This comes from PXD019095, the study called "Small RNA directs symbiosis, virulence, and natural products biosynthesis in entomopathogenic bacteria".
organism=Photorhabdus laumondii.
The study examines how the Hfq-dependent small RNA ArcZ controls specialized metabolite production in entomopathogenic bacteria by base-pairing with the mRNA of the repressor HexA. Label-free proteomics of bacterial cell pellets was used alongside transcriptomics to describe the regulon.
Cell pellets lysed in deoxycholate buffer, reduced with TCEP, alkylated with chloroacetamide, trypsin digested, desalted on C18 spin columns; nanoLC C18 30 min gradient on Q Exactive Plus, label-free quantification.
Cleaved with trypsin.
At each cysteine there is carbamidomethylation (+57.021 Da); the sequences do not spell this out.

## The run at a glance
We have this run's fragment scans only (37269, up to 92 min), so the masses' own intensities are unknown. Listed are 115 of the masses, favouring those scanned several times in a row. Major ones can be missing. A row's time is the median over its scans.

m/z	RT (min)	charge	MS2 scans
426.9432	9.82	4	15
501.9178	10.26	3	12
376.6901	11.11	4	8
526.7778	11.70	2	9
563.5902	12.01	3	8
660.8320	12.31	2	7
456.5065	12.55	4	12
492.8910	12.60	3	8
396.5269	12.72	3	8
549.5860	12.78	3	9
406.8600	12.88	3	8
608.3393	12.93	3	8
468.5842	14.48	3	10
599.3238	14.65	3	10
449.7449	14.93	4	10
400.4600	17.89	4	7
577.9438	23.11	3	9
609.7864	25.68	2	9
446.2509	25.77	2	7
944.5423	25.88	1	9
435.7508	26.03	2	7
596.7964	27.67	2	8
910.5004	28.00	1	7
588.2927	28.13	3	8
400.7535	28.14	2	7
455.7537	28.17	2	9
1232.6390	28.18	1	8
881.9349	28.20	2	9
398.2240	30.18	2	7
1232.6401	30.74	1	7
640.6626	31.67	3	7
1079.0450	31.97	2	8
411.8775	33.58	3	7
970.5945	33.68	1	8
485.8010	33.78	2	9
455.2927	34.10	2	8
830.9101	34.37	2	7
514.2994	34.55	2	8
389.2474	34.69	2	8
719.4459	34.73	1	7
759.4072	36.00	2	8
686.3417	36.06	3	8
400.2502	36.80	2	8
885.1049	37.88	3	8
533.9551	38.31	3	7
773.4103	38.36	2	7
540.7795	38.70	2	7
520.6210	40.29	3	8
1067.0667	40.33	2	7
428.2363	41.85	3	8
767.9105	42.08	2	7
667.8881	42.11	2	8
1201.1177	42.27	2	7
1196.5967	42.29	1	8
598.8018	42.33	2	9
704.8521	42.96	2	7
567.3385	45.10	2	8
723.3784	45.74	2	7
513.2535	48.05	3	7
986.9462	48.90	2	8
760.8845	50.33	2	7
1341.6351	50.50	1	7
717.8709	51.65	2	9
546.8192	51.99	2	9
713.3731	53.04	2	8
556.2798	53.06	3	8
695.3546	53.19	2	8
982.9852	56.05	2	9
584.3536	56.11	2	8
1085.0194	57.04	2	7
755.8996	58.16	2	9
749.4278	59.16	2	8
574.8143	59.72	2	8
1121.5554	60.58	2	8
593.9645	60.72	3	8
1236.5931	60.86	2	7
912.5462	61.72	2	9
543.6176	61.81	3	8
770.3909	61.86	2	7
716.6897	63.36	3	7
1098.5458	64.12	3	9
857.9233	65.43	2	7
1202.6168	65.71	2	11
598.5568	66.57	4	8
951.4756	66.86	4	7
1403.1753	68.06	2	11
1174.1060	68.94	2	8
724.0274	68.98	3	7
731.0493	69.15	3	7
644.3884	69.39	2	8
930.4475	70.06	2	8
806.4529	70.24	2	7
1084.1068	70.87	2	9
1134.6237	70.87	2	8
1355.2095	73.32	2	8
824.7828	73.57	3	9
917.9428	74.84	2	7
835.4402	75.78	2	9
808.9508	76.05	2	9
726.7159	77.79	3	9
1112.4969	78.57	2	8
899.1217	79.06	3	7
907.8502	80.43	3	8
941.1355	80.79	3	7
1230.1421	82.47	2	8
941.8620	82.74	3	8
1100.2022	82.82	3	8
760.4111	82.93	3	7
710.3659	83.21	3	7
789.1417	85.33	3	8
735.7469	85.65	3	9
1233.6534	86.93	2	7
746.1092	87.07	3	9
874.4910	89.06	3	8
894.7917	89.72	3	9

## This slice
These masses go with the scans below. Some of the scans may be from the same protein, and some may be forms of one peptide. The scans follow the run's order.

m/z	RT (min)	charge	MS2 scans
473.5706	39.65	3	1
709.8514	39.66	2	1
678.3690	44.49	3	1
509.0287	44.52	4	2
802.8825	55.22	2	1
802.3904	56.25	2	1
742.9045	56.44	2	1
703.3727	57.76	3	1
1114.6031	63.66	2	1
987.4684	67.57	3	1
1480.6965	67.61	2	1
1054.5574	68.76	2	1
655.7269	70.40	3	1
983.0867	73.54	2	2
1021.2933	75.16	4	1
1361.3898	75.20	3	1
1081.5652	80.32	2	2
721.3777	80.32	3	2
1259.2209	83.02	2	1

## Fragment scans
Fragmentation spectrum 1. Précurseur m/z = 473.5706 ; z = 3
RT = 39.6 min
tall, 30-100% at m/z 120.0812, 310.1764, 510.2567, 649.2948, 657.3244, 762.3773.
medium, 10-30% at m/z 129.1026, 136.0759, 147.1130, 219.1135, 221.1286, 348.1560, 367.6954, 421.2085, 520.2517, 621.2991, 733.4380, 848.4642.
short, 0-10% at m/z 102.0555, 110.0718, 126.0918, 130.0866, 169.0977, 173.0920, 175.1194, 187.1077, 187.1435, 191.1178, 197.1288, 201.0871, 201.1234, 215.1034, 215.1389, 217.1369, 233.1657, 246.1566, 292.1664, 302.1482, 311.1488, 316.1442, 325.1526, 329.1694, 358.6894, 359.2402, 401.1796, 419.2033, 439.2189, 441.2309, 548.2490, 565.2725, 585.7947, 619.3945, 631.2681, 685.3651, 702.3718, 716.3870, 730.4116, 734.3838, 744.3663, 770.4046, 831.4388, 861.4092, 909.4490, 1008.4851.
First choice: TFRDELFAEYK (99%)
Protein: DNA polymerase I (polA, Q7N9F1)
Annotation: 102.0555: imm. E | 120.0812: imm. F | 129.1026: y1-H2O | 130.0866: y1-NH3 | 136.0759: imm. Y | 147.1130: y1 | 173.0920: internal AE-CO | 191.1178: internal FA-CO | 201.0871: internal AE | 219.1135: internal FA | 221.1286: a2 | 292.1664: y2-H2O | 310.1764: y2 | 316.1442: b5-H2O(2+) | 325.1526: b5(2+) | 329.1694: y5(2+) | 348.1560: internal FAE | 401.1796: internal RDE | 419.2033: internal FRD | 421.2085: y3-H2O | 439.2189: y3 | 510.2567: y4 | 520.2517: b4 | 548.2490: internal FRDE | 585.7947: y9(2+) | 621.2991: a5 | 649.2948: b5 | 657.3244: y5 | 734.3838: a6 | 744.3663: b6-H2O | 762.3773: b6 | 770.4046: y6 | 909.4490: b7
Probable co-eluting peptide: VDNFLLAR [z=2] - 175.1194: y1 | 215.1034: b2 | 246.1566: y2 | 359.2402: y3 | 619.3945: y5 | 733.4380: y6 | 848.4642: y7

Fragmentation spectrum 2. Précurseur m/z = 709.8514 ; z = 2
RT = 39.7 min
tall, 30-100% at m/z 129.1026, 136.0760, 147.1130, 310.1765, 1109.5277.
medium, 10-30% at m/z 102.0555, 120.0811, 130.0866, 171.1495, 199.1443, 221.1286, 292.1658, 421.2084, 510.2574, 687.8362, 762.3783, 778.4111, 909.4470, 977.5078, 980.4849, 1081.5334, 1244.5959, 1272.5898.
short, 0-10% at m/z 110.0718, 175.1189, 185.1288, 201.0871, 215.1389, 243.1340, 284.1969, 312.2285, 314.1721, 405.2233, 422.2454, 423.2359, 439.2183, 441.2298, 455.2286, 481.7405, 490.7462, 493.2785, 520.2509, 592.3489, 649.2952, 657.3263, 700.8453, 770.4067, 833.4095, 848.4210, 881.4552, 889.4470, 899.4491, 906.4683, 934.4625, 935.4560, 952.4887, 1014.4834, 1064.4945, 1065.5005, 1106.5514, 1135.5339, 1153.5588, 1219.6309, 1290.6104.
Same neutral mass as scan 1, in a different charge state and at about the same time. Shared peaks include that scan's b6, b7, y1, y2, y3, y4, y5 and y6.
First choice: TFRDELFAEYK (99%)
Protein: DNA polymerase I (polA, Q7N9F1)
Annotation: 102.0555: imm. E | 120.0811: imm. F | 129.1026: y1-H2O | 130.0866: y1-NH3 | 136.0760: imm. Y | 147.1130: y1 | 201.0871: internal AE | 215.1389: internal EL-CO | 221.1286: a2 | 243.1340: internal EL | 292.1658: y2-H2O | 310.1765: y2 | 405.2233: b3 | 421.2084: y3-H2O | 439.2183: y3 | 455.2286: b7(2+) | 481.7405: b8-H2O(2+) | 490.7462: b8(2+) | 510.2574: y4 | 520.2509: b4 | 649.2952: b5 | 657.3263: y5 | 700.8453: precursor-H2O(2+) | 762.3783: b6 | 770.4067: y6 | 881.4552: a7 | 899.4491: y7 | 909.4470: b7 | 952.4887: a8 | 980.4849: b8 | 1014.4834: y8 | 1081.5334: a9 | 1109.5277: b9 | 1153.5588: y9-NH3 | 1244.5959: a10 | 1272.5898: b10

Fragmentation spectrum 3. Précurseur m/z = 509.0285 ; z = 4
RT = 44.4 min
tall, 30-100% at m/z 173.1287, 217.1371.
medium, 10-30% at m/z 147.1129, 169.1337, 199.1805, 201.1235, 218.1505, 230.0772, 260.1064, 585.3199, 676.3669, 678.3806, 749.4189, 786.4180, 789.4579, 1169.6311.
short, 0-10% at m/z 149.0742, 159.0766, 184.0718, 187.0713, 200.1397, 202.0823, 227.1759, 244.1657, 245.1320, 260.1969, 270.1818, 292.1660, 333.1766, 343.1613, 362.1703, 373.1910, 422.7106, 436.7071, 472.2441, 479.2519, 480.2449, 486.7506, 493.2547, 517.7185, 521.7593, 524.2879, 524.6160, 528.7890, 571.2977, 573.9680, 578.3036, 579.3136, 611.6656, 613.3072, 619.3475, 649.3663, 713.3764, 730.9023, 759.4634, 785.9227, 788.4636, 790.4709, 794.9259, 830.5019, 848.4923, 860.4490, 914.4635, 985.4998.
First choice: SLIMQYKPSHVAVVFDAK (99%)
Protein: DNA polymerase I (polA, Q7N9F1)
Annotation: 147.1129: y1 | 159.0766: internal DA-CO | 173.1287: a2 | 187.0713: internal DA | 199.1805: internal LI-CO | 200.1397: y2-H2O | 201.1235: b2 | 217.1371: internal IM-CO | 218.1505: y2 | 227.1759: internal LI | 245.1320: internal IM | 260.1064: internal MQ | 270.1818: internal VAV | 292.1660: internal YK | 333.1766: y3 | 362.1703: internal VFD | 373.1910: internal IMQ | 480.2449: y4 | 573.9680: y15(3+) | 579.3136: y5 | 585.3199: y11(2+) | 611.6656: y16(3+) | 649.3663: y12(2+) | 678.3806: y6 | 730.9023: y13(2+) | 749.4189: y7 | 785.9227: y14-H2O(2+) | 786.4180: y14-NH3(2+) | 794.9259: y14(2+) | 848.4923: y8 | 860.4490: y15(2+) | 1169.6311: y11
Probable co-eluting peptide: NDLGPFDLK [z=2] - 230.0772: b2 | 260.1969: y2 | 343.1613: b3 | 619.3475: y5 | 676.3669: y6 | 789.4579: y7

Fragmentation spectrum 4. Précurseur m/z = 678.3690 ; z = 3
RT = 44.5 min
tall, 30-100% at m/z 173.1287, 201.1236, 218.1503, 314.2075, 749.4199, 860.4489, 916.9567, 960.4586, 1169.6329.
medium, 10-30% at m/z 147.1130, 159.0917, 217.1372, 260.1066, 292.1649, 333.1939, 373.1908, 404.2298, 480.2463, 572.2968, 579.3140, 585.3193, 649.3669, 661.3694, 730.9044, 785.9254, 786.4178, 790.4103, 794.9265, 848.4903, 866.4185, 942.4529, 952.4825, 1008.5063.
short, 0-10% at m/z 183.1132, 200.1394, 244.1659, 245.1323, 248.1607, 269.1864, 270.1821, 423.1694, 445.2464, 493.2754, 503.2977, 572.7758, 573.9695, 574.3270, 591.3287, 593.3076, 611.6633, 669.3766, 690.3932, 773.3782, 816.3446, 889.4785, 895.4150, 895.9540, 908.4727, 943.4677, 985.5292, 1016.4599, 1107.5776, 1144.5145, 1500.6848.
The same neutral mass as scan 3, in a different charge state and at about the same time. Shared peaks include scan 3's y11, y11(2+), y12(2+), y13(2+), y14(2+), y15(2+), y15(3+) and y16(3+).
First choice: SLIMQYKPSHVAVVFDAK (99%)
Protein: DNA polymerase I (polA, Q7N9F1)
Annotation: 147.1130: y1 | 173.1287: a2 | 183.1132: b2-H2O | 200.1394: y2-H2O | 201.1236: b2 | 217.1372: internal IM-CO | 218.1503: y2 | 245.1323: internal IM | 260.1066: internal MQ | 270.1821: internal VAV | 292.1649: internal YK | 314.2075: b3 | 373.1908: internal IMQ | 423.1694: internal MQY | 445.2464: b4 | 480.2463: y4 | 493.2754: y9(2+) | 573.9695: y15(3+) | 579.3140: y5 | 585.3193: y11(2+) | 591.3287: internal PSHVAV | 593.3076: b10(2+) | 611.6633: y16(3+) | 649.3669: y12(2+) | 730.9044: y13(2+) | 749.4199: y7 | 785.9254: y14-H2O(2+) | 786.4178: y14-NH3(2+) | 794.9265: y14(2+) | 848.4903: y8 | 860.4489: y15(2+) | 908.4727: b16(2+) | 1169.6329: y11

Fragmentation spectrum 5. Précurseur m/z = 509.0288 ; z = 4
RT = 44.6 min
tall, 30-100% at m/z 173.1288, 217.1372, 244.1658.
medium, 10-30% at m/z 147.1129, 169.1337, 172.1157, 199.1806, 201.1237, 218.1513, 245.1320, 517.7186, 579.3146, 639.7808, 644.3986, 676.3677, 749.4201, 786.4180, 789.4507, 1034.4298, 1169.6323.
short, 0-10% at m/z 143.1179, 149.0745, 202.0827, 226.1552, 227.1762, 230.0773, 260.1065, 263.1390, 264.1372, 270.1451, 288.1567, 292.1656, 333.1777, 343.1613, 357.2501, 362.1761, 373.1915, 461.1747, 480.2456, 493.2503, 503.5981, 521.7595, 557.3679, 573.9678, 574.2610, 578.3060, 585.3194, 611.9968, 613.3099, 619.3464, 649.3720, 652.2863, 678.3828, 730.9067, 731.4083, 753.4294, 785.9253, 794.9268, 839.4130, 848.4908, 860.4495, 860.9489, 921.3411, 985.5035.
The same neutral mass as scan 4, at another charge and at about the same time. The peaks in common include that scan's y8, y11, y11(2+), y12(2+), y13(2+), y14(2+), y15(2+) and y15(3+).
First choice: SLIMQYKPSHVAVVFDAK (99%)
Protein: DNA polymerase I (polA, Q7N9F1)
Annotation: 147.1129: y1 | 173.1288: a2 | 199.1806: internal LI-CO | 201.1237: b2 | 217.1372: internal IM-CO | 218.1513: y2 | 226.1552: internal KP | 227.1762: internal LI | 245.1320: internal IM | 260.1065: internal MQ | 292.1656: internal YK | 333.1777: y3 | 362.1761: internal VFD | 373.1915: internal IMQ | 480.2456: y4 | 573.9678: y15(3+) | 579.3146: y5 | 585.3194: y11(2+) | 649.3720: y12(2+) | 678.3828: y6 | 730.9067: y13(2+) | 731.4083: y7-H2O | 749.4201: y7 | 785.9253: y14-H2O(2+) | 786.4180: y14-NH3(2+) | 794.9268: y14(2+) | 848.4908: y8 | 860.4495: y15(2+) | 860.9489: y15(2+) iso1 | 1169.6323: y11
Probable co-eluting peptide: NDLGPFDLK [z=2] - 230.0773: b2 | 343.1613: b3 | 619.3464: y5 | 676.3677: y6 | 789.4507: y7

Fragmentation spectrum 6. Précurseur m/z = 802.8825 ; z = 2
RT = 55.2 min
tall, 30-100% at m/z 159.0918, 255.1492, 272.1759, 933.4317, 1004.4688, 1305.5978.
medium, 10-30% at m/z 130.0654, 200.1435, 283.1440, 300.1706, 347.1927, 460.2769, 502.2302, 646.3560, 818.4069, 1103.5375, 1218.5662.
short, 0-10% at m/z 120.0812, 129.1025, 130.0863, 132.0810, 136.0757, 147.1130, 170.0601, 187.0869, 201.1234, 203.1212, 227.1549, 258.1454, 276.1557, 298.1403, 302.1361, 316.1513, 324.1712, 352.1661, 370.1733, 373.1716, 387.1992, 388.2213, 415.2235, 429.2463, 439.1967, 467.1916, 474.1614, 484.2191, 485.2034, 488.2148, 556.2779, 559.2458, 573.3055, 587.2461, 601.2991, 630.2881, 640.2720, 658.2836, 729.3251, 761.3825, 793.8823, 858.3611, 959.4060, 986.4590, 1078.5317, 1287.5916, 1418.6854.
First choice: WLSDVAN(deam)GDWLAEK (99%)
Protein: DNA polymerase I (polA, Q7N9F1)
Annotation: 129.1025: y1-H2O | 130.0863: y1-NH3 | 147.1130: y1 | 159.0918: imm. W | 201.1234: internal LS | 258.1454: y2-H2O | 272.1759: a2 | 276.1557: y2 | 298.1403: internal LSD-H2O | 300.1706: b2 | 302.1361: internal SDV | 316.1513: internal LSD | 347.1927: y3 | 373.1716: internal SDVA | 387.1992: b3 | 415.2235: internal LSDV | 460.2769: y4 | 474.1614: internal N(deam)GDW | 484.2191: b4-H2O | 502.2302: b4 | 573.3055: a5 | 601.2991: b5 | 646.3560: y5 | 761.3825: y6 | 793.8823: precursor-H2O(2+) | 818.4069: y7 | 933.4317: y8 | 959.4060: b9 | 986.4590: y9-H2O | 1004.4688: y9 | 1103.5375: y10 | 1218.5662: y11 | 1287.5916: y12-H2O | 1305.5978: y12 | 1418.6854: y13

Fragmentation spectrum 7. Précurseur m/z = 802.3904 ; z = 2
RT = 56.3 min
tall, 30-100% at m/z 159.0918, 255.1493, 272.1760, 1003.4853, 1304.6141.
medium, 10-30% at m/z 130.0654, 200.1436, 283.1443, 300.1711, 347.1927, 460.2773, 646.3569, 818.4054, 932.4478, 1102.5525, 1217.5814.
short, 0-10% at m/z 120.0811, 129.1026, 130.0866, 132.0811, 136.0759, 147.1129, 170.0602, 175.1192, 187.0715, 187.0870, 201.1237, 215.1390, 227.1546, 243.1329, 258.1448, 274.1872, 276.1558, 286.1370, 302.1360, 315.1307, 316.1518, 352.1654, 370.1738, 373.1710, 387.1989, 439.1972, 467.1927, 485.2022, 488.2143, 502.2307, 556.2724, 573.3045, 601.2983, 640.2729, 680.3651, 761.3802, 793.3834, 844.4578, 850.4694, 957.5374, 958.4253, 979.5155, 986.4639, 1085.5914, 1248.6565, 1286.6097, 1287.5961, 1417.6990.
Compared with scan 6, the neutral mass is about 0.98 Da lighter. The peaks in common include scan 6's b5, y1, y2, y3, y4, y5, y6 and y7. Moved by the same mass: that scan's b9 to 958.4253, y8 to 932.4478, y9 to 1003.4853, y10 to 1102.5525, y11 to 1217.5814.
First choice: WLSDVANGDWLAEK (99%)
Protein: DNA polymerase I (polA, Q7N9F1)
Annotation: 129.1026: y1-H2O | 130.0866: y1-NH3 | 147.1129: y1 | 159.0918: imm. W | 201.1237: internal LS | 258.1448: y2-H2O | 272.1760: a2 | 276.1558: y2 | 300.1711: b2 | 302.1360: internal SDV | 316.1518: internal LSD | 347.1927: y3 | 373.1710: internal SDVA | 387.1989: b3 | 460.2773: y4 | 502.2307: b4 | 573.3045: a5 | 601.2983: b5 | 646.3569: y5 | 761.3802: y6 | 793.3834: precursor-H2O(2+) | 818.4054: y7 | 932.4478: y8 | 958.4253: b9 | 986.4639: y9-NH3 | 1003.4853: y9 | 1102.5525: y10 | 1217.5814: y11 | 1286.6097: y12-H2O | 1287.5961: y12-NH3 | 1304.6141: y12 | 1417.6990: y13
Probable co-eluting peptide: GEVAYQLNDIIDVR [z=2] - 175.1192: y1 | 187.0715: b2 | 274.1872: y2 | 286.1370: b3 | 844.4578: y7 | 957.5374: y8 | 1085.5914: y9 | 1248.6565: y10

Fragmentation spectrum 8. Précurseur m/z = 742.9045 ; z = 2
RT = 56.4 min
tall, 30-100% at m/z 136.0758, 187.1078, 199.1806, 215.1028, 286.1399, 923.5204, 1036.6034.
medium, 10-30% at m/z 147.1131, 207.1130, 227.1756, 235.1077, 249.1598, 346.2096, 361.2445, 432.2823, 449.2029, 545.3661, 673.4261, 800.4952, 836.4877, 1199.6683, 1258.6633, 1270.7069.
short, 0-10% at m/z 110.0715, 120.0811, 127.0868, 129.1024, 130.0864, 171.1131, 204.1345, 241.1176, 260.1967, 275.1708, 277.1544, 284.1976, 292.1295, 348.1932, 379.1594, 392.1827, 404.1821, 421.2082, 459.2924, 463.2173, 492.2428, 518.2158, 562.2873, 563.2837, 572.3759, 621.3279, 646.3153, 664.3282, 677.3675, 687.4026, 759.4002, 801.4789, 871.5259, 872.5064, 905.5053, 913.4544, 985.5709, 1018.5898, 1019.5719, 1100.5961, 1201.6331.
First choice: DVAYLSYQLATIK (99%)
Protein: DNA polymerase I (polA, Q7N9F1)
Annotation: 129.1024: y1-H2O | 130.0864: y1-NH3 | 136.0758: imm. Y | 147.1131: y1 | 171.1131: internal VA | 187.1078: a2 | 207.1130: internal AY-CO | 215.1028: b2 | 235.1077: internal AY | 249.1598: internal YL-CO | 260.1967: y2 | 277.1544: internal YL | 286.1399: b3 | 292.1295: internal YQ | 348.1932: internal AYL | 361.2445: y3 | 379.1594: internal SYQ | 421.2082: a4 | 432.2823: y4 | 449.2029: b4 | 492.2428: internal LSYQ | 545.3661: y5 | 562.2873: b5 | 673.4261: y6 | 836.4877: y7 | 905.5053: y8-H2O | 923.5204: y8 | 1018.5898: y9-H2O | 1019.5719: y9-NH3 | 1036.6034: y9 | 1199.6683: y10 | 1270.7069: y11
Probable co-eluting peptide: LIGTDNALDIIAAGK [z=2] - 204.1345: y2 | 227.1756: b2 | 275.1708: y3 | 284.1976: b3 | 346.2096: y4 | 459.2924: y5 | 572.3759: y6 | 687.4026: y7 | 800.4952: y8 | 871.5259: y9 | 913.4544: b9 | 985.5709: y10 | 1100.5961: y11 | 1201.6331: y12 | 1258.6633: y13

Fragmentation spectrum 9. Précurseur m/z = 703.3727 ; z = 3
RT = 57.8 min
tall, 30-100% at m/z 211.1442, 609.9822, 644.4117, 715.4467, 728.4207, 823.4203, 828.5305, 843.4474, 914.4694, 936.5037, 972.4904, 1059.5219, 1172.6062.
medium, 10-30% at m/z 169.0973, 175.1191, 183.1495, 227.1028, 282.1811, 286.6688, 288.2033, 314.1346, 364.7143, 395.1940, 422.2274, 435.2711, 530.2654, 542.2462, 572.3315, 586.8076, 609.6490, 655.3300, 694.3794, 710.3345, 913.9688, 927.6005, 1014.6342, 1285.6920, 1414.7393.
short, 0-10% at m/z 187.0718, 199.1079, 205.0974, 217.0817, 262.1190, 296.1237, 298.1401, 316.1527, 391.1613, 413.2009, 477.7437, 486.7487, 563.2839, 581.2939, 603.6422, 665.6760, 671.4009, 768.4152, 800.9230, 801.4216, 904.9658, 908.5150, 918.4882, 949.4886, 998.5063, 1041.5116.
First choice: AQIADNPLILVDGSSYLYR (90%)
Protein: DNA polymerase I (polA, Q7N9F1)
Annotation: 175.1191: y1 | 530.2654: y9(2+) | 586.8076: y10(2+) | 1041.5116: y9-H2O | 1059.5219: y9 | 1172.6062: y10 | 1285.6920: y11
Probable co-eluting peptide: FGGESVLAGSIIVR [z=2] - 205.0974: b2 | 262.1190: b3 | 391.1613: b4 | 644.4117: y6 | 715.4467: y7 | 828.5305: y8 | 927.6005: y9 | 1014.6342: y10

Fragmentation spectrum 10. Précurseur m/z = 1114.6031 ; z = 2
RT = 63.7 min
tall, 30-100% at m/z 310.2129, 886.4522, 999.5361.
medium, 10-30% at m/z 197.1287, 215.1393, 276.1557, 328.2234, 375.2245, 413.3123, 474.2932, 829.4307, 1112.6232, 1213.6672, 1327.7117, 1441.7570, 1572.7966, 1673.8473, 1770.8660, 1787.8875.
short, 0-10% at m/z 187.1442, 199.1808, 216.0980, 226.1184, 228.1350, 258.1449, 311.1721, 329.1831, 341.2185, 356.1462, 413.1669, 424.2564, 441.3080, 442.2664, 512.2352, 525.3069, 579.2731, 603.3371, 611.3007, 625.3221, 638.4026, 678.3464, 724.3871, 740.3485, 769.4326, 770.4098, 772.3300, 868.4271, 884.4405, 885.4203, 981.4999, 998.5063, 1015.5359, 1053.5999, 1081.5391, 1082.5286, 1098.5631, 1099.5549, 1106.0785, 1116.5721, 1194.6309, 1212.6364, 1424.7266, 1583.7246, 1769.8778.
First choice: ITLINTMNNTILGPEEVVEK (90%)
Protein: DNA polymerase I (polA, Q7N9F1)
Annotation: 187.1442: a2 | 197.1287: b2-H2O | 215.1393: b2 | 216.0980: internal NT | 228.1350: internal IN | 258.1449: y2-H2O | 276.1557: y2 | 310.2129: b3-H2O | 311.1721: internal INT-H2O | 328.2234: b3 | 329.1831: internal INT | 341.2185: internal LIN | 356.1462: internal PEE | 375.2245: y3 | 413.1669: internal GPEE | 413.3123: a4 | 441.3080: b4 | 442.2664: internal TLIN | 474.2932: y4 | 603.3371: y5 | 769.4326: b7-H2O | 770.4098: b7-NH3 | 829.4307: y7 | 886.4522: y8 | 998.5063: b9-NH3 | 999.5361: y9 | 1098.5631: b10-H2O | 1099.5549: b10-NH3 | 1106.0785: precursor-NH3(2+) | 1112.6232: y10 | 1116.5721: b10 | 1212.6364: b11-NH3 | 1213.6672: y11 | 1327.7117: y12 | 1424.7266: y13-NH3 | 1441.7570: y13 | 1572.7966: y14 | 1673.8473: y15 | 1769.8778: y16-H2O | 1770.8660: y16-NH3 | 1787.8875: y16

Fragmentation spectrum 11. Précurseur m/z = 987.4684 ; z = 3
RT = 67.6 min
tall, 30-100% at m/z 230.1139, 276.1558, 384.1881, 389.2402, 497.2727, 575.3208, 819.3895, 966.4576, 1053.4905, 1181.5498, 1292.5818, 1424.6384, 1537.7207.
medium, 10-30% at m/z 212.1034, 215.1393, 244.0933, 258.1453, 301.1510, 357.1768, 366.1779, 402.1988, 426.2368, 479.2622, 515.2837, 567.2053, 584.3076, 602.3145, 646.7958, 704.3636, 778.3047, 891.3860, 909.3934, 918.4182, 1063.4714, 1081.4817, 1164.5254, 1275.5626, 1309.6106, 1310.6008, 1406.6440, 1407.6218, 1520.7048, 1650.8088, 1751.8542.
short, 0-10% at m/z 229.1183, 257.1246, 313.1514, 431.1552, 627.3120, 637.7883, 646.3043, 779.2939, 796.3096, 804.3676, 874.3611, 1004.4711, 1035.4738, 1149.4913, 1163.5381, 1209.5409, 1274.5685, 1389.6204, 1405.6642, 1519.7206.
First choice: SAAATLSSDNYQTILDQQSFDEWIEK (99%)
Protein: DNA polymerase I (polA, Q7N9F1)
Annotation: 212.1034: b3-H2O | 215.1393: internal TL | 229.1183: internal LD | 230.1139: b3 | 244.0933: internal DQ | 257.1246: internal QQ | 258.1453: y2-H2O | 276.1558: y2 | 301.1510: b4 | 357.1768: internal LDQ | 384.1881: b5-H2O | 389.2402: y3 | 402.1988: b5 | 431.1552: internal DEW | 497.2727: b6-H2O | 515.2837: b6 | 575.3208: y4 | 584.3076: b7-H2O | 602.3145: b7 | 646.3043: y10-H2O(2+) | 646.7958: y10-NH3(2+) | 704.3636: y5 | 804.3676: b9 | 819.3895: y6 | 918.4182: b10 | 966.4576: y7 | 1035.4738: y8-H2O | 1053.4905: y8 | 1063.4714: b11-H2O | 1081.4817: b11 | 1163.5381: y9-H2O | 1164.5254: y9-NH3 | 1181.5498: y9 | 1209.5409: b12 | 1292.5818: b13-H2O | 1309.6106: y10 | 1310.6008: y10 iso1 | 1405.6642: b14-H2O | 1406.6440: b14-NH3 | 1407.6218: y11-NH3 | 1424.6384: y11 | 1519.7206: b15-NH3 | 1520.7048: y12-NH3 | 1537.7207: y12 | 1650.8088: y13 | 1751.8542: y14

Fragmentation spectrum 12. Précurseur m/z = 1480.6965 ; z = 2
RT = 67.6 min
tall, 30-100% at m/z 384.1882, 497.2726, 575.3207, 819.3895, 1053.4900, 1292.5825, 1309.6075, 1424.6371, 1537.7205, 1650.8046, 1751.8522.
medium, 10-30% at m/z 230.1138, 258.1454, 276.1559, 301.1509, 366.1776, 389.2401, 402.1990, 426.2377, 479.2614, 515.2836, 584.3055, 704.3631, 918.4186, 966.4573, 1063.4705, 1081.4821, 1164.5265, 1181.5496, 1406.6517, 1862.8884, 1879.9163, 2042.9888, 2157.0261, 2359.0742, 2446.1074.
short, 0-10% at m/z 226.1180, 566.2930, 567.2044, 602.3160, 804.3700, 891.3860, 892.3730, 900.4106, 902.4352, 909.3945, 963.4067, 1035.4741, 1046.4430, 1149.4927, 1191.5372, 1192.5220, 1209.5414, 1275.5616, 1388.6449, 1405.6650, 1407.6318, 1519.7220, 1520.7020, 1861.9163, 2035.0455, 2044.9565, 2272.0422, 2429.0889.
The same neutral mass as scan 11, at another charge and at about the same time. The peaks in common include that scan's y7, y8, y9, y10, y11, y12, y13 and y14.
First choice: SAAATLSSDNYQTILDQQSFDEWIEK (99%)
Protein: DNA polymerase I (polA, Q7N9F1)
Annotation: 230.1138: b3 | 258.1454: y2-H2O | 276.1559: y2 | 301.1509: b4 | 384.1882: b5-H2O | 389.2401: y3 | 402.1990: b5 | 497.2726: b6-H2O | 515.2836: b6 | 575.3207: y4 | 584.3055: b7-H2O | 602.3160: b7 | 704.3631: y5 | 804.3700: b9 | 819.3895: y6 | 900.4106: b10-H2O | 918.4186: b10 | 966.4573: y7 | 1035.4741: y8-H2O | 1053.4900: y8 | 1063.4705: b11-H2O | 1081.4821: b11 | 1164.5265: y9-NH3 | 1181.5496: y9 | 1191.5372: b12-H2O | 1192.5220: b12-NH3 | 1209.5414: b12 | 1292.5825: b13-H2O | 1309.6075: y10 | 1405.6650: b14-H2O | 1406.6517: b14-NH3 | 1407.6318: b14-NH3 iso1 | 1424.6371: y11 | 1519.7220: b15-NH3 | 1520.7020: y12-NH3 | 1537.7205: y12 | 1650.8046: y13 | 1751.8522: y14 | 1861.9163: y15-H2O | 1862.8884: y15-NH3 | 1879.9163: y15 | 2042.9888: y16 | 2157.0261: y17 | 2272.0422: y18 | 2359.0742: y19 | 2429.0889: y20-NH3 | 2446.1074: y20

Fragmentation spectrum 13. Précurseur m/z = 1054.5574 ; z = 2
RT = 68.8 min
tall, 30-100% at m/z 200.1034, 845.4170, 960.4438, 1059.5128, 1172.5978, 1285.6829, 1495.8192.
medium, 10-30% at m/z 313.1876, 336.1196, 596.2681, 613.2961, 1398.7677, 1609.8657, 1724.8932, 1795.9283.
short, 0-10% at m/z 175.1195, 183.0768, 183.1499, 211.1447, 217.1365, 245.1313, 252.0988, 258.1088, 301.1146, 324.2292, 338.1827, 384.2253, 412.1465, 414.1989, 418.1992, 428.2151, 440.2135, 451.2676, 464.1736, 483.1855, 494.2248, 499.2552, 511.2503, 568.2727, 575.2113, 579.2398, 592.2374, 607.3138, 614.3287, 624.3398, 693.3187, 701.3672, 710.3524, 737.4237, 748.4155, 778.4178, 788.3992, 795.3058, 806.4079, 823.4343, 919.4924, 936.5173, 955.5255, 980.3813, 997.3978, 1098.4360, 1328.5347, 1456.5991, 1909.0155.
The same neutral mass as scan 9, in a different charge state, but 11 min later. Recurring here: scan 9's y1, y9, y10 and y11.
First choice: AQIADNPLILVDGSSYLYR (99%)
Protein: DNA polymerase I (polA, Q7N9F1)
Annotation: 175.1195: y1 | 183.0768: b2-NH3 | 183.1499: internal PL-CO | 200.1034: b2 | 211.1447: internal PL | 301.1146: internal ADN | 313.1876: b3 | 324.2292: internal PLI | 338.1827: y2 | 384.2253: b4 | 414.1989: internal IADN | 428.2151: internal QIAD | 440.2135: internal YLY | 451.2676: y3 | 499.2552: b5 | 596.2681: b6-NH3 | 613.2961: b6 | 614.3287: y4 | 693.3187: b7-NH3 | 701.3672: y5 | 710.3524: b7 | 748.4155: y13(2+) | 788.3992: y6 | 806.4079: b8-NH3 | 823.4343: b8 | 845.4170: y7 | 919.4924: b9-NH3 | 936.5173: b9 | 960.4438: y8 | 1059.5128: y9 | 1172.5978: y10 | 1285.6829: y11 | 1398.7677: y12 | 1495.8192: y13 | 1609.8657: y14 | 1724.8932: y15 | 1795.9283: y16 | 1909.0155: y17

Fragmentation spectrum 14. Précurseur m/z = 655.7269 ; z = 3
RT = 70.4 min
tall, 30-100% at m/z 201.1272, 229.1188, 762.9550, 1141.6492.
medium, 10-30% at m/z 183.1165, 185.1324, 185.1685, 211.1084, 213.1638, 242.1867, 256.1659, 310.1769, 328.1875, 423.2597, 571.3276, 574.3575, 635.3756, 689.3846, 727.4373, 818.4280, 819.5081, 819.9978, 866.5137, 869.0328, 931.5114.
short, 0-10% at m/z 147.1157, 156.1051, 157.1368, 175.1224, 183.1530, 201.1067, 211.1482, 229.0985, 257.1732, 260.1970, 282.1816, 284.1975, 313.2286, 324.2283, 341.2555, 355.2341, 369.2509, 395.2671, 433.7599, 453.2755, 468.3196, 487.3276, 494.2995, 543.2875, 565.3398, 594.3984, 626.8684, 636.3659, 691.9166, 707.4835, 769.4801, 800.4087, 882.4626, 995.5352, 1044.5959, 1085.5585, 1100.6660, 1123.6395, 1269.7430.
First choice: EVVLAALKPLLEDSNLLK (99%)
Protein: DNA polymerase I (polA, Q7N9F1)
Annotation: 147.1157: y1 | 157.1368: internal LA-CO | 183.1530: internal PL-CO | 185.1324: internal LA | 185.1685: internal VL-CO | 211.1084: b2-H2O | 211.1482: internal PL | 213.1638: internal VL | 229.1188: b2 | 242.1867: y2-H2O | 256.1659: internal LAA | 257.1732: internal LAA iso1 | 260.1970: y2 | 284.1975: internal VLA | 310.1769: b3-H2O | 313.2286: internal ALK | 324.2283: internal PLL | 328.1875: b3 | 355.2341: internal VLAA | 369.2509: internal LAAL | 423.2597: b4-H2O | 453.2755: internal PLLE | 487.3276: y4 | 494.2995: b5-H2O | 565.3398: b6-H2O | 571.3276: y10(2+) | 574.3575: y5 | 626.8684: y11-NH3(2+) | 635.3756: y11(2+) | 689.3846: y6 | 691.9166: y12(2+) | 727.4373: y13(2+) | 762.9550: y14(2+) | 818.4280: y7 | 869.0328: y16(2+) | 931.5114: y8 | 1044.5959: y9 | 1123.6395: y10-H2O | 1141.6492: y10 | 1269.7430: y11

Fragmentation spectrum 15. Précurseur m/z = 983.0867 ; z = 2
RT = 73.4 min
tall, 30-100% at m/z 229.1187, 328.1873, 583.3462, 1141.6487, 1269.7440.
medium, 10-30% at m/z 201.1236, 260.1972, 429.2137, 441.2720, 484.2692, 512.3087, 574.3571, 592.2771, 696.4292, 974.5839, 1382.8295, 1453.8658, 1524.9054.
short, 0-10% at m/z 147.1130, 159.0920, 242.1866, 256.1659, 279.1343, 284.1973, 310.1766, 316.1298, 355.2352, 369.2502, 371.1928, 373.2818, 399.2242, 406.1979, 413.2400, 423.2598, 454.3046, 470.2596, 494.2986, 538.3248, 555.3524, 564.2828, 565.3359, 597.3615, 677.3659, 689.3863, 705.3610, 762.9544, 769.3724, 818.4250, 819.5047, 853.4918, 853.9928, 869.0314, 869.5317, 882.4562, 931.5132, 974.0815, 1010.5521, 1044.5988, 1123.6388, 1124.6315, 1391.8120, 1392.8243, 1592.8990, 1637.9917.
The same neutral mass as scan 14, at another charge, but 3 min later. Shared peaks include scan 14's y6, y7, y8, y9, y10, y11, y14(2+) and y16(2+).
First choice: EVVLAALKPLLEDSNLLK (99%)
Protein: DNA polymerase I (polA, Q7N9F1)
Annotation: 147.1130: y1 | 201.1236: a2 | 229.1187: b2 | 242.1866: y2-H2O | 256.1659: internal LAA | 260.1972: y2 | 284.1973: internal VLA | 310.1766: b3-H2O | 328.1873: b3 | 355.2352: internal VLAA | 369.2502: internal LAAL | 373.2818: y3 | 423.2598: b4-H2O | 441.2720: b4 | 494.2986: b5-H2O | 512.3087: b5 | 555.3524: a6 | 565.3359: b6-H2O | 574.3571: y5 | 583.3462: b6 | 689.3863: y6 | 696.4292: b7 | 762.9544: y14(2+) | 818.4250: y7 | 819.5047: y15(2+) | 853.4918: b16(2+) | 853.9928: b16(2+) iso1 | 869.0314: y16(2+) | 869.5317: y16(2+) iso1 | 931.5132: y8 | 974.0815: precursor-H2O(2+) | 974.5839: precursor-H2O(2+) iso1 | 1044.5988: y9 | 1123.6388: y10-H2O | 1124.6315: y10-NH3 | 1141.6487: y10 | 1269.7440: y11 | 1382.8295: y12 | 1391.8120: b13 | 1392.8243: b13 iso1 | 1453.8658: y13 | 1524.9054: y14 | 1592.8990: b15 | 1637.9917: y15

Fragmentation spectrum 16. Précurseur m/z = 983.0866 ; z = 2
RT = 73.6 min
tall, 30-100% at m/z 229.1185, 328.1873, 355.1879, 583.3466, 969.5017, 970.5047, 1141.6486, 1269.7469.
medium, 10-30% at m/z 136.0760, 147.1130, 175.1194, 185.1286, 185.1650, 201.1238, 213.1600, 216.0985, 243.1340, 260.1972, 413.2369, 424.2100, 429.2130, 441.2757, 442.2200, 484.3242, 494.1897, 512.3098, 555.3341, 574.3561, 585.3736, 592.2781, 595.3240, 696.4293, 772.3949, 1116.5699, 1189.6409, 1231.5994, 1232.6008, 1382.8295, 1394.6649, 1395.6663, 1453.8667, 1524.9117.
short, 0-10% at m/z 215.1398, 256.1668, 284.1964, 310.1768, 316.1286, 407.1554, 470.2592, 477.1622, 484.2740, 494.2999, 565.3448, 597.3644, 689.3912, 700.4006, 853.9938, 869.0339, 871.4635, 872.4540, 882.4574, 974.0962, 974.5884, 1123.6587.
Same precursor as scan 15 and at about the same time. Shared peaks include scan 15's y5, y6, y10, y11, y12, y13, y14 and y16(2+).
First choice: EVVLAALKPLLEDSNLLK (99%)
Protein: DNA polymerase I (polA, Q7N9F1)
Annotation: 147.1130: y1 | 201.1238: a2 | 229.1185: b2 | 256.1668: internal LAA | 260.1972: y2 | 284.1964: internal VLA | 310.1768: b3-H2O | 328.1873: b3 | 441.2757: b4 | 494.2999: b5-H2O | 512.3098: b5 | 574.3561: y5 | 583.3466: b6 | 689.3912: y6 | 696.4293: b7 | 869.0339: y16(2+) | 1141.6486: y10 | 1269.7469: y11 | 1382.8295: y12 | 1453.8667: y13 | 1524.9117: y14

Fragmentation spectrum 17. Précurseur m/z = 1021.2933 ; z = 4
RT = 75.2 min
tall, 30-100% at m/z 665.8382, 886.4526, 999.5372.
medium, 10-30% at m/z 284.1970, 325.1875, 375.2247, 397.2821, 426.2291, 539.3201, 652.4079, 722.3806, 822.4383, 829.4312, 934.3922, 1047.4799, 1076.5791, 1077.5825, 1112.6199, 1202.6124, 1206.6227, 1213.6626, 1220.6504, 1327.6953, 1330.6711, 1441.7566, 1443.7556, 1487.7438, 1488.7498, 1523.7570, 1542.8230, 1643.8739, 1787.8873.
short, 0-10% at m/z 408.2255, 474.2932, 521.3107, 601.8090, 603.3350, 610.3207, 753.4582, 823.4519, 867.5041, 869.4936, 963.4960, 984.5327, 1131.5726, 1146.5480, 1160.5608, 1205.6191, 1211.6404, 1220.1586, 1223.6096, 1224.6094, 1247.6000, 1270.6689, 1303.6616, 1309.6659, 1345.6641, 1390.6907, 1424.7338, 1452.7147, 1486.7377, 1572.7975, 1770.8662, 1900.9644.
Relative to scan 10, this peptide measures about 1853.95 Da heavier. The peaks in common include scan 10's y7, y8, y9, y10, y11, y13, y14 and y16.
First choice: AVLISTGDKDMAQLVTPNITLINTMNNTILGPEEVVEK (99%)
Protein: DNA polymerase I (polA, Q7N9F1)
Annotation: 284.1970: b3 | 325.1875: internal PNI | 375.2247: y3 | 397.2821: b4 | 426.2291: internal TPNI | 474.2932: y4 | 539.3201: internal PNITL | 601.8090: b12(2+) | 603.3350: y5 | 652.4079: internal PNITLI | 665.8382: b13(2+) | 722.3806: b14(2+) | 822.4383: b16(2+) | 829.4312: y7 | 886.4526: y8 | 984.5327: b19(2+) | 999.5372: y9 | 1112.6199: y10 | 1131.5726: b11 | 1202.6124: b12 | 1211.6404: y22-NH3(2+) | 1213.6626: y11 | 1270.6689: y23(2+) | 1330.6711: b13 | 1424.7338: y13-NH3 | 1441.7566: y13 | 1443.7556: b14 | 1542.8230: b15 | 1572.7975: y14 | 1643.8739: b16 | 1770.8662: y16-NH3 | 1787.8873: y16 | 1900.9644: y17

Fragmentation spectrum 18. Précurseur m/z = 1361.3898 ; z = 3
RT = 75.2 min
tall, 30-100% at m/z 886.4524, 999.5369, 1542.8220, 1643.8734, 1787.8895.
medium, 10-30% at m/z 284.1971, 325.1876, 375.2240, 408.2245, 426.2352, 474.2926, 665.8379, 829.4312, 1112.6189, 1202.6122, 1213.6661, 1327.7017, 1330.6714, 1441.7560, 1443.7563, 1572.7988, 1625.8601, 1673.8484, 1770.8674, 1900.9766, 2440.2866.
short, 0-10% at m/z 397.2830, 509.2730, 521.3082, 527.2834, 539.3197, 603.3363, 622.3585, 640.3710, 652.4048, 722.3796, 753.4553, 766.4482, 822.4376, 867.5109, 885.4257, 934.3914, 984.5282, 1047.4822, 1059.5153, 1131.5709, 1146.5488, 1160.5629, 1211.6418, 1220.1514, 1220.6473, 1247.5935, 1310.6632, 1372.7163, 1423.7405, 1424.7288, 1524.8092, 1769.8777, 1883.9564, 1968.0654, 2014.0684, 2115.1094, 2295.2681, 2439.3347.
Same neutral mass as scan 17, at another charge and at about the same time. Recurring here: scan 17's y8, y9, y10, y11, y13, y14, y16 and y17.
First choice: AVLISTGDKDMAQLVTPNITLINTMNNTILGPEEVVEK (99%)
Protein: DNA polymerase I (polA, Q7N9F1)
Annotation: 284.1971: b3 | 325.1876: internal PNI | 375.2240: y3 | 397.2830: b4 | 426.2352: internal TPNI | 474.2926: y4 | 539.3197: internal PNITL | 603.3363: y5 | 652.4048: internal PNITLI | 665.8379: b13(2+) | 722.3796: b14(2+) | 822.4376: b16(2+) | 829.4312: y7 | 886.4524: y8 | 984.5282: b19(2+) | 999.5369: y9 | 1112.6189: y10 | 1131.5709: b11 | 1202.6122: b12 | 1211.6418: y22-NH3(2+) | 1213.6661: y11 | 1220.1514: y22(2+) | 1220.6473: y22(2+) iso1 | 1327.7017: y12 | 1330.6714: b13 | 1423.7405: y13-H2O | 1424.7288: y13-NH3 | 1441.7560: y13 | 1443.7563: b14 | 1524.8092: b15-H2O | 1542.8220: b15 | 1572.7988: y14 | 1625.8601: b16-H2O | 1643.8734: b16 | 1673.8484: y15 | 1769.8777: y16-H2O | 1770.8674: y16-NH3 | 1787.8895: y16 | 1883.9564: y17-NH3 | 1900.9766: y17 | 1968.0654: b19 | 2014.0684: y18 | 2115.1094: y19 | 2295.2681: b22

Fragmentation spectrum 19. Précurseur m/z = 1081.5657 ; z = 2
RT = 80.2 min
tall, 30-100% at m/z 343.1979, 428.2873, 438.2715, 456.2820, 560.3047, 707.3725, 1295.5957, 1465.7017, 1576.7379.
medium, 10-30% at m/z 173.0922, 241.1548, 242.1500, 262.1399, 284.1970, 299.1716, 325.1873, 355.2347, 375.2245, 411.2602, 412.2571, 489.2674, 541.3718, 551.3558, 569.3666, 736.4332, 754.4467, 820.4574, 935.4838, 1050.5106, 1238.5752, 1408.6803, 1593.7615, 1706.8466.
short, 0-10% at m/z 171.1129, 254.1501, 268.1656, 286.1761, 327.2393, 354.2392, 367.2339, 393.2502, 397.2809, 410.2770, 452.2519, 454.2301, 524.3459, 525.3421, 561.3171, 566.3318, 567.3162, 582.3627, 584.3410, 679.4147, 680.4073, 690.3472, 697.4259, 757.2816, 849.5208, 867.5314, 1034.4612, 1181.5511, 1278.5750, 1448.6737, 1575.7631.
First choice: TALGLLQGIGGMDDIFANLDK (99%)
Protein: DNA polymerase I (polA, Q7N9F1)
Annotation: 171.1129: internal LG | 173.0922: b2 | 242.1500: internal LQ | 262.1399: y2 | 268.1656: b3-H2O | 284.1970: internal LGL | 286.1761: b3 | 299.1716: internal LQG | 325.1873: b4-H2O | 343.1979: b4 | 355.2347: internal LLQ | 375.2245: y3 | 397.2809: internal LGLL | 412.2571: internal GLLQ | 428.2873: a5 | 438.2715: b5-H2O | 456.2820: b5 | 489.2674: y4 | 541.3718: a6 | 551.3558: b6-H2O | 560.3047: y5 | 561.3171: y5 iso1 | 569.3666: b6 | 679.4147: b7-H2O | 680.4073: b7-H2O iso1 | 690.3472: y6-NH3 | 697.4259: b7 | 707.3725: y6 | 736.4332: b8-H2O | 754.4467: b8 | 820.4574: y7 | 849.5208: b9-H2O | 867.5314: b9 | 935.4838: y8 | 1050.5106: y9 | 1181.5511: y10 | 1238.5752: y11 | 1278.5750: y12-NH3 | 1295.5957: y12 | 1408.6803: y13 | 1448.6737: y14-NH3 | 1465.7017: y14 | 1575.7631: y15-H2O | 1576.7379: y15-NH3 | 1593.7615: y15 | 1706.8466: y16

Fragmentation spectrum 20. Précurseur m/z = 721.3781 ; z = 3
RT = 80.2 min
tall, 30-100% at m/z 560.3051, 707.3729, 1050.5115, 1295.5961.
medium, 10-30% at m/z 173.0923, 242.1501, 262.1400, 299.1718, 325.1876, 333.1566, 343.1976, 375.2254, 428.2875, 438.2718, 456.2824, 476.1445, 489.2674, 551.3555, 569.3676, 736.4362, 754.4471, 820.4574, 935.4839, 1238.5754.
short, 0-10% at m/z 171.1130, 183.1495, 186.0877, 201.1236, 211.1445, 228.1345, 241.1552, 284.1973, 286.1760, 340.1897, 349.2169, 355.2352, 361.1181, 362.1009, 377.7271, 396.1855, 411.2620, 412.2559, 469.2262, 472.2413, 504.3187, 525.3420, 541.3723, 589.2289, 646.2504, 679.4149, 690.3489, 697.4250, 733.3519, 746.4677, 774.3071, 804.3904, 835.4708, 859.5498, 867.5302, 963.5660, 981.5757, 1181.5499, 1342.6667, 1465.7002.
Same neutral mass as scan 19, at another charge and at about the same time. The peaks in common include that scan's y6, y7, y8, y9, y10, y11, y12 and y14.
First choice: TALGLLQGIGGMDDIFANLDK (99%)
Protein: DNA polymerase I (polA, Q7N9F1)
Annotation: 171.1130: internal LG | 173.0923: b2 | 186.0877: internal QG | 228.1345: internal NL | 242.1501: internal LQ | 262.1400: y2 | 284.1973: internal LGL | 286.1760: b3 | 299.1718: internal LQG | 325.1876: b4-H2O | 333.1566: internal FAN | 343.1976: b4 | 355.2352: internal LLQ | 361.1181: internal GGMD | 362.1009: internal MDD | 375.2254: y3 | 412.2559: internal GLLQ | 428.2875: a5 | 438.2718: b5-H2O | 456.2824: b5 | 472.2413: y4-NH3 | 489.2674: y4 | 541.3723: a6 | 551.3555: b6-H2O | 560.3051: y5 | 569.3676: b6 | 679.4149: b7-H2O | 690.3489: y6-NH3 | 697.4250: b7 | 707.3729: y6 | 733.3519: y14(2+) | 736.4362: b8-H2O | 754.4471: b8 | 820.4574: y7 | 867.5302: b9 | 935.4839: y8 | 963.5660: b11-H2O | 981.5757: b11 | 1050.5115: y9 | 1181.5499: y10 | 1238.5754: y11 | 1295.5961: y12 | 1342.6667: b14 | 1465.7002: y14

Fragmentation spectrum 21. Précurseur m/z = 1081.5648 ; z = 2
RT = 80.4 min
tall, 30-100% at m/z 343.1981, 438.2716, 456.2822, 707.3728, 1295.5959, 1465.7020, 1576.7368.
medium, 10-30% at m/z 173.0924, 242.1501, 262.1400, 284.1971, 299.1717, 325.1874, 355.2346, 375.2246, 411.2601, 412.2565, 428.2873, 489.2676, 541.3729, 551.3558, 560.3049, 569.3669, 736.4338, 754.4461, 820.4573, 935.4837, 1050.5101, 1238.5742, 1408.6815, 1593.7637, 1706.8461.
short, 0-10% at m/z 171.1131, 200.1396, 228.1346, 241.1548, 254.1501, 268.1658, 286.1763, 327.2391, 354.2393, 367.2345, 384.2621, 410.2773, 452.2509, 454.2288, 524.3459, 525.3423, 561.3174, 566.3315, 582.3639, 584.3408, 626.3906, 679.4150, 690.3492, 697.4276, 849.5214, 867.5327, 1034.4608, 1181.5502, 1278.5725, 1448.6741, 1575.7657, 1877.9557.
The same precursor as scan 19 and at about the same time. The peaks in common include that scan's y9, y10, y11, y12, y13, y14, y15 and y16.
First choice: TALGLLQGIGGMDDIFANLDK (99%)
Protein: DNA polymerase I (polA, Q7N9F1)
Annotation: 171.1131: internal LG | 173.0924: b2 | 200.1396: internal NL-CO | 228.1346: internal NL | 242.1501: internal LQ | 262.1400: y2 | 268.1658: b3-H2O | 284.1971: internal LGL | 286.1763: b3 | 299.1717: internal LQG | 325.1874: b4-H2O | 343.1981: b4 | 355.2346: internal LLQ | 375.2246: y3 | 412.2565: internal GLLQ | 428.2873: a5 | 438.2716: b5-H2O | 456.2822: b5 | 489.2676: y4 | 541.3729: a6 | 551.3558: b6-H2O | 560.3049: y5 | 561.3174: y5 iso1 | 569.3669: b6 | 679.4150: b7-H2O | 690.3492: y6-NH3 | 697.4276: b7 | 707.3728: y6 | 736.4338: b8-H2O | 754.4461: b8 | 820.4573: y7 | 849.5214: b9-H2O | 867.5327: b9 | 935.4837: y8 | 1050.5101: y9 | 1181.5502: y10 | 1238.5742: y11 | 1278.5725: y12-NH3 | 1295.5959: y12 | 1408.6815: y13 | 1448.6741: y14-NH3 | 1465.7020: y14 | 1576.7368: y15-NH3 | 1593.7637: y15 | 1706.8461: y16

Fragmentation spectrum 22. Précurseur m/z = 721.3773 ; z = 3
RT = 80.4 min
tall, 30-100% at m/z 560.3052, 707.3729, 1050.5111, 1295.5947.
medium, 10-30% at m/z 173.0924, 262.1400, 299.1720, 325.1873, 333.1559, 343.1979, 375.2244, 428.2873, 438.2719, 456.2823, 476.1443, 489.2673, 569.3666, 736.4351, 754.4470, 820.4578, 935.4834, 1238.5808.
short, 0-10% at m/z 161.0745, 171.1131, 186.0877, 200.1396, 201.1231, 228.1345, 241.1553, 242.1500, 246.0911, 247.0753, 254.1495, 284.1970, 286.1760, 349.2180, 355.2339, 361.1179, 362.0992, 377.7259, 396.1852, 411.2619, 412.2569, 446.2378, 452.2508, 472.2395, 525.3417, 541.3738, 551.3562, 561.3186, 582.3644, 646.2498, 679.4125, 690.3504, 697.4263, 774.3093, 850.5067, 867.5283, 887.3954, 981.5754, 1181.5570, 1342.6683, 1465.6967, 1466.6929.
The same precursor as scan 20 and at about the same time. The peaks in common include scan 20's y6, y7, y8, y9, y10, y11, y12 and y14.
First choice: TALGLLQGIGGMDDIFANLDK (99%)
Protein: DNA polymerase I (polA, Q7N9F1)
Annotation: 171.1131: internal LG | 173.0924: b2 | 186.0877: internal QG | 200.1396: internal NL-CO | 228.1345: internal NL | 242.1500: internal LQ | 246.0911: internal GGM | 247.0753: internal MD | 262.1400: y2 | 284.1970: internal LGL | 286.1760: b3 | 299.1720: internal LQG | 325.1873: b4-H2O | 333.1559: internal FAN | 343.1979: b4 | 355.2339: internal LLQ | 361.1179: internal GGMD | 362.0992: internal MDD | 375.2244: y3 | 412.2569: internal GLLQ | 428.2873: a5 | 438.2719: b5-H2O | 446.2378: internal IFAN | 456.2823: b5 | 472.2395: y4-NH3 | 489.2673: y4 | 541.3738: a6 | 551.3562: b6-H2O | 560.3052: y5 | 569.3666: b6 | 679.4125: b7-H2O | 690.3504: y6-NH3 | 697.4263: b7 | 707.3729: y6 | 736.4351: b8-H2O | 754.4470: b8 | 820.4578: y7 | 850.5067: b9-NH3 | 867.5283: b9 | 935.4834: y8 | 981.5754: b11 | 1050.5111: y9 | 1181.5570: y10 | 1238.5808: y11 | 1295.5947: y12 | 1342.6683: b14 | 1465.6967: y14 | 1466.6929: y14 iso1

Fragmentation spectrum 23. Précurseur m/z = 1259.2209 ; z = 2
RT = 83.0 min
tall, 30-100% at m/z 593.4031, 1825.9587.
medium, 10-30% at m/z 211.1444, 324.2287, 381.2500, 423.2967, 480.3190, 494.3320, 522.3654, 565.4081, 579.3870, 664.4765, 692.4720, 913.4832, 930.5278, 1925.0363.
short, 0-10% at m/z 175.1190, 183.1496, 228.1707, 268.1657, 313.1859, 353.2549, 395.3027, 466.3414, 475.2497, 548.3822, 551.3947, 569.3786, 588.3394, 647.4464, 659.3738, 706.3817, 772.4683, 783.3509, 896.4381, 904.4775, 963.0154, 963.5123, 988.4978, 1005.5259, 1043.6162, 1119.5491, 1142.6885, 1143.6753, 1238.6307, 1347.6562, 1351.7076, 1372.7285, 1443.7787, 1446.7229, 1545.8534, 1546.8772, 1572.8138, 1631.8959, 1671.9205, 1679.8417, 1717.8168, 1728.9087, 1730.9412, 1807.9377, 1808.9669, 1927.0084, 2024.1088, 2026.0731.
First choice: GLPLLVVPGVEADDVIGTLALQAEK (90%)
Protein: DNA polymerase I (polA, Q7N9F1)
Annotation: 183.1496: internal LP-CO | 211.1444: internal LP | 268.1657: b3 | 313.1859: internal ALQ | 324.2287: internal LPL | 353.2549: a4 | 381.2500: b4 | 423.2967: internal PLLV | 466.3414: a5 | 475.2497: y4 | 494.3320: b5 | 522.3654: internal PLLVV | 565.4081: a6 | 588.3394: y5 | 593.4031: b6 | 659.3738: y6 | 664.4765: a7 | 692.4720: b7 | 772.4683: y7 | 904.4775: y18-H2O(2+) | 913.4832: y18(2+) | 930.5278: y9 | 963.0154: y19(2+) | 963.5123: y19(2+) iso1 | 1043.6162: y10 | 1142.6885: y11 | 1143.6753: y11 iso1 | 1372.7285: y13 | 1443.7787: y14 | 1572.8138: y15 | 1728.9087: y17 | 1807.9377: y18-H2O | 1808.9669: y18-H2O iso1 | 1825.9587: y18 | 1925.0363: y19 | 2024.1088: y20

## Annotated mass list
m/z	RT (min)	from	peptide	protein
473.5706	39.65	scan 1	TFRDELFAEYK	polA
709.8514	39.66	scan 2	TFRDELFAEYK	polA
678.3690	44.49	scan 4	SLIMQYKPSHVAVVFDAK	polA
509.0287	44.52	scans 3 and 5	SLIMQYKPSHVAVVFDAK	polA
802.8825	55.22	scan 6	WLSDVAN(deam)GDWLAEK	polA
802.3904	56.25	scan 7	WLSDVANGDWLAEK	polA
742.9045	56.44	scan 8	DVAYLSYQLATIK	polA
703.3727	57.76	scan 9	AQIADNPLILVDGSSYLYR	polA
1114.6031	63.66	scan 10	ITLINTMNNTILGPEEVVEK	polA
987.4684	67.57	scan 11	SAAATLSSDNYQTILDQQSFDEWIEK	polA
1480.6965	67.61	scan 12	SAAATLSSDNYQTILDQQSFDEWIEK	polA
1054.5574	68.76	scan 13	AQIADNPLILVDGSSYLYR	polA
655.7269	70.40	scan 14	EVVLAALKPLLEDSNLLK	polA
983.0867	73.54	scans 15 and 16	EVVLAALKPLLEDSNLLK	polA
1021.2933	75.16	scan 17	AVLISTGDKDMAQLVTPNITLINTMNNTILGPEEVVEK	polA
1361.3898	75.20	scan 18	AVLISTGDKDMAQLVTPNITLINTMNNTILGPEEVVEK	polA
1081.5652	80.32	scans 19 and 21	TALGLLQGIGGMDDIFANLDK	polA
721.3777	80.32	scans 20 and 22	TALGLLQGIGGMDDIFANLDK	polA
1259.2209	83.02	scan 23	GLPLLVVPGVEADDVIGTLALQAEK	polA

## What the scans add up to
- Scans 1, 2, 3, 4, 5, 6, 7, 8, 9, 10, 11, 12, 13, 14, 15, 16, 17, 18, 19, 20, 21, 22 and 23: 11 peptides of DNA polymerase I (polA, Q7N9F1). These scans cover residues 2-20, 48-65, 68-78, 103-127, 131-168, 200-220, 241-253, 287-300, 319-344 and 398-415 of its 929 residues.